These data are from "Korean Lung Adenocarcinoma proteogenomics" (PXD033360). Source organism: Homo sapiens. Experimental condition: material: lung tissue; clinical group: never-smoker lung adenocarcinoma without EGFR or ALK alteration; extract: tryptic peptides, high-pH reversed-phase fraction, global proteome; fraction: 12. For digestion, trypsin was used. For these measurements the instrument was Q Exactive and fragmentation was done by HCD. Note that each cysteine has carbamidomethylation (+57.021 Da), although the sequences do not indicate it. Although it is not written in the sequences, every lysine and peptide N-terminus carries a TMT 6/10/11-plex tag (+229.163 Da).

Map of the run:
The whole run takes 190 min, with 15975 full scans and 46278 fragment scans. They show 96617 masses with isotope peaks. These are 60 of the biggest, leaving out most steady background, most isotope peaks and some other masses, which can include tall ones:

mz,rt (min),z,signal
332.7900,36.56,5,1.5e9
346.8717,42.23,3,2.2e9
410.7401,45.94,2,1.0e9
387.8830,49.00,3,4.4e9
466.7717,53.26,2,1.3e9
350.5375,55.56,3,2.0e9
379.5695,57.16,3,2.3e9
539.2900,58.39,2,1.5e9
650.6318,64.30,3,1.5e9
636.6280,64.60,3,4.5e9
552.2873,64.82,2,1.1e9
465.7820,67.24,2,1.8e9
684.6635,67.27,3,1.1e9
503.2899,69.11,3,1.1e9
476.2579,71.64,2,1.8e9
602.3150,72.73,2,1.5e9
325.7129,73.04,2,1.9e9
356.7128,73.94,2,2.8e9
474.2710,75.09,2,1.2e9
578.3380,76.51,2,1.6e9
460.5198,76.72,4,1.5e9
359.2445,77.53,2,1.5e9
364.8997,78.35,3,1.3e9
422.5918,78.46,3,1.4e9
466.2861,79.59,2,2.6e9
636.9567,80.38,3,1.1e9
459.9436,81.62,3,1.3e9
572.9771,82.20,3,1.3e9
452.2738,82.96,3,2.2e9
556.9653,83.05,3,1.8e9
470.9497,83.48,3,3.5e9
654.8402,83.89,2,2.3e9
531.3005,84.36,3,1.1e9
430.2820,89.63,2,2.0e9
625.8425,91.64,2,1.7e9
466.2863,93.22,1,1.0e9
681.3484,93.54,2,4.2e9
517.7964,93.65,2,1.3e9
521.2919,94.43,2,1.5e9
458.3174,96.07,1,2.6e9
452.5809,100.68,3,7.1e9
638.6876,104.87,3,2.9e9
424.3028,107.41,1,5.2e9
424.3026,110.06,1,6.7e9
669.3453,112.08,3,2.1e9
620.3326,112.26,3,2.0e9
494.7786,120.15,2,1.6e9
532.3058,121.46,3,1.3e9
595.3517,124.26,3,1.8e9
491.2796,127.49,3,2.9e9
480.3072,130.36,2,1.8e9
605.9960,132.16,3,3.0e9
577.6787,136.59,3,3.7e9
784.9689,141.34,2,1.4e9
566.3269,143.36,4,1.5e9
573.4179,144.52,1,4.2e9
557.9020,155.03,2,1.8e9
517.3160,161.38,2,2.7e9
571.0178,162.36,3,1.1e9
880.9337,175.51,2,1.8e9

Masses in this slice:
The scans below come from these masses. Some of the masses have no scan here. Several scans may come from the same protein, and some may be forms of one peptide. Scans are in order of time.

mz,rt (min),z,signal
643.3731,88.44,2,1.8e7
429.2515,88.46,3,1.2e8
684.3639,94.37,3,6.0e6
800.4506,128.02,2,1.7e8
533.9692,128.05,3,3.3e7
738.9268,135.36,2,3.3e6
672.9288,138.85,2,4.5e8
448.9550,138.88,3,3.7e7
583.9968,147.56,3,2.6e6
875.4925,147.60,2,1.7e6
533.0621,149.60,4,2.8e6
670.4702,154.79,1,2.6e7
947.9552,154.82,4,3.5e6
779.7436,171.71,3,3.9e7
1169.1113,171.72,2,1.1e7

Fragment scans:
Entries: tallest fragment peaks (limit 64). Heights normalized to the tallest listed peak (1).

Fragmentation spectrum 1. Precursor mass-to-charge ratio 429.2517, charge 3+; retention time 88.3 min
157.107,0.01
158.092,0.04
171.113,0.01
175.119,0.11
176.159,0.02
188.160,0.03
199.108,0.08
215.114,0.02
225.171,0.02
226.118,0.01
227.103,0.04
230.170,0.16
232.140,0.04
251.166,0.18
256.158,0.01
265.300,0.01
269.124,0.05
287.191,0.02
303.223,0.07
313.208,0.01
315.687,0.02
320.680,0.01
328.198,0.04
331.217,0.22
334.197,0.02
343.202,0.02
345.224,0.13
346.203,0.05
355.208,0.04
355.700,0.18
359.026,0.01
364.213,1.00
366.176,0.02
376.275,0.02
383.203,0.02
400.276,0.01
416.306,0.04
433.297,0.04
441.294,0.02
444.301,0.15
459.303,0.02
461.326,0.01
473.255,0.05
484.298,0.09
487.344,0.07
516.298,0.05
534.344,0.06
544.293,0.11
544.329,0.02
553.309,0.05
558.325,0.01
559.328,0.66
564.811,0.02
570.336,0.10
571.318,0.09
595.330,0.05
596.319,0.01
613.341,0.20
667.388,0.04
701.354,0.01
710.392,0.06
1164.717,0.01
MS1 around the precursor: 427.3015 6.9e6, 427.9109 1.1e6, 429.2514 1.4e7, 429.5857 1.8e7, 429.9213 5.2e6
Peptide call: TLDPERLGR
Confidence: near certain, 99%
Matched peaks:
* 157.107 = y1-H2O
* 158.092 = y1-NH3
* 171.113 = internal LG
* 175.119 = y1
* 199.108 = internal PE-CO
* 215.114 = y2-NH3
* 227.103 = internal PE
* 230.170 = tag ion
* 232.140 = y2
* 251.166 = y4(2+)
* 303.223 = a1
* 315.687 = y5(2+)
* 328.198 = y3-NH3
* 331.217 = b1
* 345.224 = y3
* 355.208 = y6-H2O(2+)
* 355.700 = y6-NH3(2+)
* 364.213 = y6(2+)
* 383.203 = internal PER
* 416.306 = a2
* 444.301 = b2
* 484.298 = y4-NH3
* 553.309 = internal PERLG
* 559.328 = b3
* 613.341 = y5-NH3
* 710.392 = y6-NH3

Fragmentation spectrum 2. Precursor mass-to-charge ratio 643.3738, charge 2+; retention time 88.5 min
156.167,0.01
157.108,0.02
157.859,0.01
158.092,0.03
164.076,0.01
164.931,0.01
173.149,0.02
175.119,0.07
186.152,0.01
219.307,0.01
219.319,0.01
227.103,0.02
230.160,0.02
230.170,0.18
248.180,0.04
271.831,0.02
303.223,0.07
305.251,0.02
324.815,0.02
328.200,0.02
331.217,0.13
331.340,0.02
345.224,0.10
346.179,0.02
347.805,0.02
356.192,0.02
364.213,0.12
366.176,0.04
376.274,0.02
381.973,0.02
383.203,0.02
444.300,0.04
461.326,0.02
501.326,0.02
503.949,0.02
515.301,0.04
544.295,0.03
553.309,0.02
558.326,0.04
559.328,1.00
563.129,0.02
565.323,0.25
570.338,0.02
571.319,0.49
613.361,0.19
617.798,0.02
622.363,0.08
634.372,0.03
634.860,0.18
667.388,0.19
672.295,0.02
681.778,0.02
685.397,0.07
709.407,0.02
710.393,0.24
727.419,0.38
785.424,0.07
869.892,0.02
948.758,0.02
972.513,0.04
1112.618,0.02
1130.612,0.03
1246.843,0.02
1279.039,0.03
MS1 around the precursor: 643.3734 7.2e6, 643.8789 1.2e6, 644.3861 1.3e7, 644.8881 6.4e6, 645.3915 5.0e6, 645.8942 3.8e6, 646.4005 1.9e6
Same neutral mass as scan 1, in a different charge state and at about the same time. Recurring here: scan 1's b1, b2, b3, y1, y3 and y6(2+).
Peptide call: TLDPERLGR
Confidence: very likely, 95%
Matched peaks:
* 157.108 = y1-H2O
* 158.092 = y1-NH3
* 175.119 = y1
* 227.103 = internal PE
* 230.170 = tag ion
* 303.223 = a1
* 328.200 = y3-NH3
* 331.217 = b1
* 345.224 = y3
* 364.213 = y6(2+)
* 383.203 = internal PER
* 444.300 = b2
* 501.326 = y4
* 553.309 = internal PERLG
* 559.328 = b3
* 634.372 = parent-H2O(2+)
* 634.860 = parent-NH3(2+)
* 709.407 = y6-H2O
* 710.393 = y6-NH3
* 727.419 = y6
* 785.424 = b5

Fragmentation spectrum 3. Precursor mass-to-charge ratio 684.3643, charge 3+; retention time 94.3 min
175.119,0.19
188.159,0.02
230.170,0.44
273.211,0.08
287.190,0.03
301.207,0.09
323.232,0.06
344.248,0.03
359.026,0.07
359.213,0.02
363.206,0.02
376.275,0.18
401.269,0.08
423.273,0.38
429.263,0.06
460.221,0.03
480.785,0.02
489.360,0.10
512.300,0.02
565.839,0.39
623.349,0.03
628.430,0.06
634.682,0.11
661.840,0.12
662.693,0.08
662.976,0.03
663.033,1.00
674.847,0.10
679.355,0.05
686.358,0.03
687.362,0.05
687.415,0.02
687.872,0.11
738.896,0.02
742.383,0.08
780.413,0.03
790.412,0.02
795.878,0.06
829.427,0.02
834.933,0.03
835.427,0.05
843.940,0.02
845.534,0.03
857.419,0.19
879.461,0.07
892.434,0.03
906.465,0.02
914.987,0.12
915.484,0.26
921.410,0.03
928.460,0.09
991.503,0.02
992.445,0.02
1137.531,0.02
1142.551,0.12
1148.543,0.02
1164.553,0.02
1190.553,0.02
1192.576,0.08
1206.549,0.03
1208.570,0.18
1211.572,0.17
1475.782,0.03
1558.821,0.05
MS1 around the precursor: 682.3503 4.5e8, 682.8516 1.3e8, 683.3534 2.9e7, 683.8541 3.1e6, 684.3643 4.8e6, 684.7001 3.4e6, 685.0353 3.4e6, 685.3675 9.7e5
Peptide call: AQM[Oxidation]TEDAVDAERLK
Confidence: near certain, 99%
Matched peaks:
* 230.170 = tag ion
* 273.211 = a1
* 301.207 = b1
* 323.232 = y3(2+)
* 376.275 = y1
* 401.269 = a2
* 423.273 = y5(2+)
* 429.263 = b2
* 480.785 = y6(2+)
* 489.360 = y2
* 512.300 = b3-CH4SO
* 565.839 = y8(2+)
* 623.349 = y9(2+)
* 628.430 = y3-NH3
* 663.033 = parent-CH4SO(3+)
* 679.355 = y10-NH3(2+)
* 687.872 = y10(2+)
* 845.534 = y5
* 857.419 = b6-CH4SO
* 921.410 = b6
* 992.445 = b7
* 1142.551 = b9-CH4SO
* 1206.549 = b9
* 1475.782 = y11
* 1558.821 = y12-CH4SO

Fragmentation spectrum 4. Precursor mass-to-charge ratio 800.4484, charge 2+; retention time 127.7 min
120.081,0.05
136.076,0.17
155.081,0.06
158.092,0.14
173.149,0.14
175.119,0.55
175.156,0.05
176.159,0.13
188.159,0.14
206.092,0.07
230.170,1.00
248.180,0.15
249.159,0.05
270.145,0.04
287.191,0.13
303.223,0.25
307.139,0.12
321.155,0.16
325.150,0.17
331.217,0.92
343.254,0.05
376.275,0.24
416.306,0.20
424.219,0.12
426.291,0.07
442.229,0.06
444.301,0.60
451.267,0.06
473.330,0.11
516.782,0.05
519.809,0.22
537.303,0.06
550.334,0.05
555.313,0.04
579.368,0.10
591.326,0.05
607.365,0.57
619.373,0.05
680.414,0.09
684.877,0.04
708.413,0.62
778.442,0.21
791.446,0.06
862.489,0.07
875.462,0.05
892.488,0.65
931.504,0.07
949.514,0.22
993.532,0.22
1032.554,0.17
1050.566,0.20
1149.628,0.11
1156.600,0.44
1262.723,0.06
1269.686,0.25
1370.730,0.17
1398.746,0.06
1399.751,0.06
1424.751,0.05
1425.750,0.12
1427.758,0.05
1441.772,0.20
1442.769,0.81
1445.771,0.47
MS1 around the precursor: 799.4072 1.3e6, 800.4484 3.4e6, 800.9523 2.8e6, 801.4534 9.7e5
Peptide call: TIYTPGSTVLYR
Confidence: near certain, 99%
Matched peaks:
* 136.076 = Y immonium
* 155.081 = internal PG
* 158.092 = y1-NH3
* 175.119 = y1
* 230.170 = tag ion
* 303.223 = a1
* 321.155 = y2-NH3
* 331.217 = b1
* 416.306 = a2
* 426.291 = b2-H2O
* 442.229 = internal PGSTV
* 444.301 = b2
* 451.267 = y3
* 550.334 = y4
* 555.313 = internal PGSTVL
* 579.368 = a3
* 607.365 = b3
* 680.414 = a4
* 708.413 = b4
* 791.446 = parent-H2O(2+)
* 862.489 = b6
* 875.462 = y8-NH3
* 892.488 = y8
* 931.504 = b7-H2O
* 949.514 = b7
* 993.532 = y9
* 1032.554 = b8-H2O
* 1050.566 = b8
* 1149.628 = b9
* 1156.600 = y10
* 1262.723 = b10
* 1269.686 = y11

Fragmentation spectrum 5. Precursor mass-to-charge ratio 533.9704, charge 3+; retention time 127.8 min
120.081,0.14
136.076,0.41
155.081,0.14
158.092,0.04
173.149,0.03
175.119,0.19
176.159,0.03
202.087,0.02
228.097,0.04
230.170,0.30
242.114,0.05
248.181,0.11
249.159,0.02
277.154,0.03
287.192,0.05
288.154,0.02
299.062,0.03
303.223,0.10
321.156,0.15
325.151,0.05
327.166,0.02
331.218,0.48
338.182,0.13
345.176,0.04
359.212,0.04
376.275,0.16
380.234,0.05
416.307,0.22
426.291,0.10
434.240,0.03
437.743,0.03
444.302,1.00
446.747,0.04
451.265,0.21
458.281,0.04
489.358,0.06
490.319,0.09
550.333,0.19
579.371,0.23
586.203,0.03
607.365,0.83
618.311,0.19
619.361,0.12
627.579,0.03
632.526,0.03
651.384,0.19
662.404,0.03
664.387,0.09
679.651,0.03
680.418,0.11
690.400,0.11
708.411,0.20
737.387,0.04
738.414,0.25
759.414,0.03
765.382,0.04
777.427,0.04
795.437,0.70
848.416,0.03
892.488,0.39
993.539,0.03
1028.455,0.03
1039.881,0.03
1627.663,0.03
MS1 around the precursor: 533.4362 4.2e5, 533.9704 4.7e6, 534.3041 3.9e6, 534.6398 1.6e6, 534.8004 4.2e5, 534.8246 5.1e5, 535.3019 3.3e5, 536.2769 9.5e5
The same neutral mass as scan 4, at another charge and at about the same time. Shared peaks include that scan's b2, b3, b4, y1, y3, y4, y8 and y9.
Peptide call: TIYTPGSTVLYR
Confidence: near certain, 99%
Matched peaks:
* 136.076 = Y immonium
* 155.081 = internal PG
* 158.092 = y1-NH3
* 175.119 = y1
* 230.170 = tag ion
* 242.114 = internal PGS
* 249.159 = internal IY-CO
* 277.154 = internal IY
* 288.154 = internal STV
* 303.223 = a1
* 321.156 = y2-NH3
* 331.218 = b1
* 338.182 = y2
* 345.176 = internal GSTV
* 416.307 = a2
* 426.291 = b2-H2O
* 434.240 = y3-NH3
* 437.743 = y8-H2O(2+)
* 444.302 = b2
* 446.747 = y8(2+)
* 451.265 = y3
* 550.333 = y4
* 579.371 = a3
* 607.365 = b3
* 651.384 = y5
* 680.418 = a4
* 690.400 = b4-H2O
* 708.411 = b4
* 738.414 = y6
* 777.427 = y7-H2O
* 795.437 = y7
* 892.488 = y8
* 993.539 = y9

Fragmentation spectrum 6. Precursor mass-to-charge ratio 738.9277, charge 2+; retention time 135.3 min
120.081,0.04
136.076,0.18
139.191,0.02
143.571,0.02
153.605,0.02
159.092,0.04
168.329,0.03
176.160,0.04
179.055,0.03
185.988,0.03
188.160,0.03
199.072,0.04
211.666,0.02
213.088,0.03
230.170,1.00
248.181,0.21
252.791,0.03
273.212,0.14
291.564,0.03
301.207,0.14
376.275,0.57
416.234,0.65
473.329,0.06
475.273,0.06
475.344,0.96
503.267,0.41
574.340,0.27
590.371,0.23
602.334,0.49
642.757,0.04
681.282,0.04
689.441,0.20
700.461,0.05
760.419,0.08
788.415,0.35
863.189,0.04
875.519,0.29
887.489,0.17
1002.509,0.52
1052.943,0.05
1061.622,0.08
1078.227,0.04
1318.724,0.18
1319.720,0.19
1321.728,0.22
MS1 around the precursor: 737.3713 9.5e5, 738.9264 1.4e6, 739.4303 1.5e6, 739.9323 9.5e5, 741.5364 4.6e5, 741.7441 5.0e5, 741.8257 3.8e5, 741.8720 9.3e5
Peptide call: ADSVWVDVK
Confidence: near certain, 99%
Matched peaks:
* 159.092 = W immonium
* 230.170 = tag ion
* 273.212 = a1
* 301.207 = b1
* 376.275 = y1
* 416.234 = b2
* 475.273 = a3
* 475.344 = y2
* 503.267 = b3
* 574.340 = a4
* 590.371 = y3
* 602.334 = b4
* 689.441 = y4
* 760.419 = a5
* 788.415 = b5
* 875.519 = y5
* 887.489 = b6
* 1002.509 = b7
* 1061.622 = y7

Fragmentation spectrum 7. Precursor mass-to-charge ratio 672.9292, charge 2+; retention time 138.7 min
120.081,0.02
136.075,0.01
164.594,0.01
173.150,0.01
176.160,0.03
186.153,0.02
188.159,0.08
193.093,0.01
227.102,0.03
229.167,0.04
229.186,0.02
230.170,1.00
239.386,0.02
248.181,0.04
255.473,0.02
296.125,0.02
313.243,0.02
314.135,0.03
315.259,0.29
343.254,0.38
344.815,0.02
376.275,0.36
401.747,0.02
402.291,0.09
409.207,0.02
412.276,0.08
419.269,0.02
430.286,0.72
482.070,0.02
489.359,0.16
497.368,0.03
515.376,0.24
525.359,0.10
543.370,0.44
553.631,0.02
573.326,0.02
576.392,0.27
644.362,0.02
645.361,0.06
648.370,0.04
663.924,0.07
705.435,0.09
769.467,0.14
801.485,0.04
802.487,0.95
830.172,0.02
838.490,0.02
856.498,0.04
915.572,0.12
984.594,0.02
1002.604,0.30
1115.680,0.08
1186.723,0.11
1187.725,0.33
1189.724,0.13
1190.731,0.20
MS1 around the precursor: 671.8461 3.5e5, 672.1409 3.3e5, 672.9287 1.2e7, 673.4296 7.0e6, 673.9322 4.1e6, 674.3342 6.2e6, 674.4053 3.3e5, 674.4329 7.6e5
Peptide call: ISLPESLK
Confidence: very likely, 95%
Matched peaks:
* 227.102 = internal PE
* 230.170 = tag ion
* 296.125 = internal PES-H2O
* 314.135 = internal PES
* 315.259 = a1
* 343.254 = b1
* 376.275 = y1
* 401.747 = y5(2+)
* 402.291 = a2
* 412.276 = b2-H2O
* 430.286 = b2
* 489.359 = y2
* 515.376 = a3
* 525.359 = b3-H2O
* 543.370 = b3
* 576.392 = y3
* 663.924 = parent-H2O(2+)
* 705.435 = y4
* 769.467 = b5
* 802.487 = y5
* 838.490 = b6-H2O
* 856.498 = b6
* 915.572 = y6
* 984.594 = y7-H2O
* 1002.604 = y7

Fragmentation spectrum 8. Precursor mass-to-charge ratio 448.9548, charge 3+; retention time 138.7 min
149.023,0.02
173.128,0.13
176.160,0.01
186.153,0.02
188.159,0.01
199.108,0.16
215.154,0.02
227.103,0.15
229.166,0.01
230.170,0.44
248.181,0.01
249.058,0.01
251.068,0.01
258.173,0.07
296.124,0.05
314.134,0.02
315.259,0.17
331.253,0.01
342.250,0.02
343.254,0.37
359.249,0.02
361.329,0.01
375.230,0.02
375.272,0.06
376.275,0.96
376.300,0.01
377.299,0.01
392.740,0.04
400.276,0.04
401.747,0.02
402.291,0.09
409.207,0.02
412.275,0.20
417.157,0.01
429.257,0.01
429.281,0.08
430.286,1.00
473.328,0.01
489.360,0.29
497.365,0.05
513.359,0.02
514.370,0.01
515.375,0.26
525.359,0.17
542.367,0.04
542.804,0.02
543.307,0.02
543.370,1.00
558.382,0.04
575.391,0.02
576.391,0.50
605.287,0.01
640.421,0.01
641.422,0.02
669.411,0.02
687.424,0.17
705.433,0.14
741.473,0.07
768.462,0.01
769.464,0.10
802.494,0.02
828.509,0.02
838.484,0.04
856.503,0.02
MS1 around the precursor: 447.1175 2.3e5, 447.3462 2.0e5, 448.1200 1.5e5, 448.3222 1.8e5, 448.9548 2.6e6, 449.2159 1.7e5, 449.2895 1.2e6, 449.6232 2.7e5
Same neutral mass as scan 7, at another charge and at about the same time. Shared peaks include that scan's b5, b6, y1, y2, y3, y4, y5 and y5(2+).
Peptide call: ISLPESLK
Confidence: very likely, 95%
Matched peaks:
* 199.108 = internal PE-CO
* 227.103 = internal PE
* 230.170 = tag ion
* 296.124 = internal PES-H2O
* 314.134 = internal PES
* 315.259 = a1
* 343.254 = b1
* 359.249 = y1-NH3
* 376.275 = y1
* 392.740 = y5-H2O(2+)
* 401.747 = y5(2+)
* 402.291 = a2
* 412.275 = b2-H2O
* 430.286 = b2
* 489.360 = y2
* 515.375 = a3
* 525.359 = b3-H2O
* 543.370 = b3
* 558.382 = y3-H2O
* 576.391 = y3
* 640.421 = b4
* 687.424 = y4-H2O
* 705.433 = y4
* 741.473 = a5
* 769.464 = b5
* 802.494 = y5
* 838.484 = b6-H2O
* 856.503 = b6

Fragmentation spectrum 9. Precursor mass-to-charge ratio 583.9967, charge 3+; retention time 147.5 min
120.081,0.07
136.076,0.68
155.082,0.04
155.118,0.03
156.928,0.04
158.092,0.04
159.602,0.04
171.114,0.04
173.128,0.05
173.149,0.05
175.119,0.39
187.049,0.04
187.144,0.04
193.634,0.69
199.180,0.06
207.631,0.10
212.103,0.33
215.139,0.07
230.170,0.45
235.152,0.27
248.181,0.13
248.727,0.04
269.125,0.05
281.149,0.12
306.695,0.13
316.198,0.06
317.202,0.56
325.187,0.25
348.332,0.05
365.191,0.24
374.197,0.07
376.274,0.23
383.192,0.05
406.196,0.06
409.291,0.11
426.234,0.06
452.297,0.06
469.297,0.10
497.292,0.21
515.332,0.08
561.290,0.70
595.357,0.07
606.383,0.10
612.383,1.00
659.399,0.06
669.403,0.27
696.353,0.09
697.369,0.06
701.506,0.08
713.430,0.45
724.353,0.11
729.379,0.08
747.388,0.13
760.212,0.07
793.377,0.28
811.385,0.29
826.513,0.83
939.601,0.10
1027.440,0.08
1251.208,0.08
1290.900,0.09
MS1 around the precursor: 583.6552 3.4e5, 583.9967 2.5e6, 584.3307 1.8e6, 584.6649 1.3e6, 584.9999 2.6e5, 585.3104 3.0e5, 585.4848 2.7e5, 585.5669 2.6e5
Peptide call: SPM[Oxidation]YSIITPNILR
Confidence: very likely, 95%
Matched peaks:
* 136.076 = Y immonium
* 158.092 = y1-NH3
* 175.119 = y1
* 187.144 = internal IT-CO
* 212.103 = internal PN
* 215.139 = internal IT
* 230.170 = tag ion
* 306.695 = y5(2+)
* 317.202 = b1
* 325.187 = internal PNI
* 426.234 = internal ITPN
* 497.292 = b3-CH4SO
* 515.332 = y4
* 561.290 = b3
* 612.383 = y5
* 713.430 = y6
* 724.353 = b4
* 747.388 = b5-CH4SO
* 793.377 = b5-H2O
* 811.385 = b5
* 826.513 = y7
* 939.601 = y8

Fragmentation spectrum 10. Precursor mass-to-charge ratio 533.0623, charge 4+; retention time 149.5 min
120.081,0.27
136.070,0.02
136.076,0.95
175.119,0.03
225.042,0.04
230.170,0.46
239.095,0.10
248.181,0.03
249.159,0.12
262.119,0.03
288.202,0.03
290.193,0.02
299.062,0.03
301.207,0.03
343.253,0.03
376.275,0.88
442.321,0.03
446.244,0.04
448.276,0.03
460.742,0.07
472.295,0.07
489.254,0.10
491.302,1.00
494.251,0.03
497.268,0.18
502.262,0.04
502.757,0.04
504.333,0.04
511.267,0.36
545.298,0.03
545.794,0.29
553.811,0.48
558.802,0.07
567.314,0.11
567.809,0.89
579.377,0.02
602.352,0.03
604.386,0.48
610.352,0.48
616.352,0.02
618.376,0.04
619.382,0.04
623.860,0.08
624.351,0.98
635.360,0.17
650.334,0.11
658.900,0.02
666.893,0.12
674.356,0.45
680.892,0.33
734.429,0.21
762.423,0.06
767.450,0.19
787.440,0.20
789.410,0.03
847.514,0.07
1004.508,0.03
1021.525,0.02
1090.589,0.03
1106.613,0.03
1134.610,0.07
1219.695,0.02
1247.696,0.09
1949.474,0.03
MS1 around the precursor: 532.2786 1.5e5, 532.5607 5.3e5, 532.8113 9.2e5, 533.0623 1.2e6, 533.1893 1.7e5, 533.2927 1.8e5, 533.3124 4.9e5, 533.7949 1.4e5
Peptide call: AFSDRNTLIIYLDK picked at isotope +2
Confidence: near certain, 99%
Matched peaks:
* 120.081 = F immonium
* 136.076 = Y immonium
* 230.170 = tag ion
* 301.207 = b1
* 376.275 = y1
* 448.276 = b2
* 460.742 = b6(2+)
* 491.302 = y2
* 502.262 = b7-H2O(2+)
* 502.757 = b7-NH3(2+)
* 511.267 = b7(2+)
* 558.802 = b8-H2O(2+)
* 567.809 = b8(2+)
* 604.386 = y3
* 624.351 = b9(2+)
* 650.334 = b4
* 680.892 = b10(2+)
* 762.423 = b11(2+)
* 767.450 = y4
* 789.410 = b5-NH3
* 1004.508 = b7-NH3
* 1021.525 = b7
* 1106.613 = a8
* 1134.610 = b8
* 1219.695 = a9
* 1247.696 = b9

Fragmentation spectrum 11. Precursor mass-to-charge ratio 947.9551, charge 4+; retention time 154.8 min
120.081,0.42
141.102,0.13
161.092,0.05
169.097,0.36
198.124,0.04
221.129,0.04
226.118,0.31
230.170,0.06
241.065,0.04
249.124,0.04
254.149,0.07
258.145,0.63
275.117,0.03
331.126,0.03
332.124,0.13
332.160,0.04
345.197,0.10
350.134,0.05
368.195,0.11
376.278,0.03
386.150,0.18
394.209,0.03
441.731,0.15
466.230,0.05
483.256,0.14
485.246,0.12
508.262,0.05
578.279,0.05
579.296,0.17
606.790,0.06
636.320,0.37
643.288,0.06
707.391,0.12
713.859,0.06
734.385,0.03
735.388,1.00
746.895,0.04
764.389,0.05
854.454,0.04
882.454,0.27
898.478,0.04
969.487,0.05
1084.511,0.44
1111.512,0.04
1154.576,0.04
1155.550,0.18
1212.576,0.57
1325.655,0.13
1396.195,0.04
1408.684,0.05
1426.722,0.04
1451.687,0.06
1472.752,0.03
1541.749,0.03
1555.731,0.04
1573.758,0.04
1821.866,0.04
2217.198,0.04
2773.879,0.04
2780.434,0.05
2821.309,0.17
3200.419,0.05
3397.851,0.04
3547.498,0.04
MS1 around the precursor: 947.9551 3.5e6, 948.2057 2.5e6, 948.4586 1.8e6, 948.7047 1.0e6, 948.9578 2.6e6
Peptide call: DYAGVFSDAGLTFTSSSGQQTAQRAELQCPQPAA
Confidence: near certain, 98%
Matched peaks:
* 120.081 = F immonium
* 141.102 = internal PA-CO
* 161.092 = y2
* 169.097 = internal PA
* 198.124 = internal PQ-CO
* 221.129 = internal TF-CO
* 226.118 = internal PQ
* 230.170 = tag ion
* 249.124 = internal TF
* 258.145 = y3
* 331.126 = internal SDAG
* 332.124 = internal FSD-H2O
* 345.197 = b1
* 350.134 = internal FSD
* 368.195 = y4-H2O
* 386.150 = internal QCP
* 394.209 = internal PQPA
* 466.230 = y5-NH3
* 483.256 = y5
* 485.246 = internal QRAE
* 508.262 = b2
* 579.296 = b3
* 636.320 = b4
* 643.288 = y6
* 707.391 = a5
* 735.388 = b5
* 854.454 = a6
* 882.454 = b6
* 969.487 = b7
* 1084.511 = b8
* 1155.550 = b9
* 1212.576 = b10
* 1325.655 = b11
* 1408.684 = b12-H2O
* 1573.758 = b13

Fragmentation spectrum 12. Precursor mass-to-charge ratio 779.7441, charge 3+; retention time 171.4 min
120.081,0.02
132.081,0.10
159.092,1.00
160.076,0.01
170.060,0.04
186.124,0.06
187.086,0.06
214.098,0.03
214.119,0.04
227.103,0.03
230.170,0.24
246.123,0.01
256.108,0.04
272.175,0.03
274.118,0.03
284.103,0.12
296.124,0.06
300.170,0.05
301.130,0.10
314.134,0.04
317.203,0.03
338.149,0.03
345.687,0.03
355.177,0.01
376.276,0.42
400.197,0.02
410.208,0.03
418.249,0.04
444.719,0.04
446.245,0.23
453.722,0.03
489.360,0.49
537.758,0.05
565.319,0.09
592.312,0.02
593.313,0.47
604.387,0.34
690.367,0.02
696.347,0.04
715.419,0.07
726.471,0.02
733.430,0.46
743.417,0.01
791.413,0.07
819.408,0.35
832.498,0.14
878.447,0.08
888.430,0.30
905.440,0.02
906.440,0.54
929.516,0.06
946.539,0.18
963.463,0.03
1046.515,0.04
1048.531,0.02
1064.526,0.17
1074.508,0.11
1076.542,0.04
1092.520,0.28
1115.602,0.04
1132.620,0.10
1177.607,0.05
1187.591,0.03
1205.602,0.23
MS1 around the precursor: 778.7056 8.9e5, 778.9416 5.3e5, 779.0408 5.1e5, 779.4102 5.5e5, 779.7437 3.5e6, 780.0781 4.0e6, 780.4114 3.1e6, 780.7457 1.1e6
Peptide call: SEFPESWLWNVEDLK
Confidence: near certain, 99%
Matched peaks:
* 120.081 = F immonium
* 159.092 = W immonium
* 186.124 = internal NV-CO
* 214.119 = internal NV
* 227.103 = internal PE
* 230.170 = tag ion
* 246.123 = internal SW-CO
* 256.108 = internal SW-H2O
* 272.175 = internal WL-CO
* 274.118 = internal SW
* 296.124 = internal PES-H2O
* 300.170 = internal WL
* 301.130 = internal WN
* 314.134 = internal PES
* 317.203 = b1
* 376.276 = y1
* 400.197 = internal WNV
* 418.249 = a2
* 446.245 = b2
* 489.360 = y2
* 565.319 = a3
* 593.313 = b3
* 604.387 = y3
* 690.367 = b4
* 715.419 = y4-H2O
* 733.430 = y4
* 791.413 = a5
* 819.408 = b5
* 832.498 = y5
* 878.447 = a6
* 888.430 = b6-H2O
* 906.440 = b6
* 929.516 = y6-NH3
* 946.539 = y6
* 1064.526 = a7
* 1074.508 = b7-H2O
* 1092.520 = b7
* 1115.602 = y7-NH3
* 1132.620 = y7
* 1177.607 = a8
* 1187.591 = b8-H2O
* 1205.602 = b8

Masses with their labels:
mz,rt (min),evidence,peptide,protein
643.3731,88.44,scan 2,TLDPERLGR,C3
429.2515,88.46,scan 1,TLDPERLGR,C3
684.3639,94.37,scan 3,AQM[Oxidation]TEDAVDAERLK,C3
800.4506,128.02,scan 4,TIYTPGSTVLYR,C3
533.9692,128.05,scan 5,TIYTPGSTVLYR,C3
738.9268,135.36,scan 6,ADSVWVDVK,C3
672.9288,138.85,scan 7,ISLPESLK,C3 (or a close relative)
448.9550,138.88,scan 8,ISLPESLK,C3 (or a close relative)
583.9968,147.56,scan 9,SPM[Oxidation]YSIITPNILR,C3
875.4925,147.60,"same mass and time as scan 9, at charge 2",SPM[Oxidation]YSIITPNILR,C3
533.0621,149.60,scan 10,AFSDRNTLIIYLDK picked at isotope +2,C3
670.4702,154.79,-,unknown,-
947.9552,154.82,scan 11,DYAGVFSDAGLTFTSSSGQQTAQRAELQCPQPAA,C3
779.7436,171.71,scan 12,SEFPESWLWNVEDLK,C3
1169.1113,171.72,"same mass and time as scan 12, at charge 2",SEFPESWLWNVEDLK,C3

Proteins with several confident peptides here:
- Scans 1, 2, 3, 4, 5, 6, 7, 8, 9, 10, 11 and 12: 9 peptides of Complement C3 (C3, P01024). These scans cover residues 23-35, 137-148, 282-289, 548-556, 634-667, 765-779, 946-954, 988-1001 and 1437-1450 of its 1663 residues. 1 of the peptides could also come from a close relative.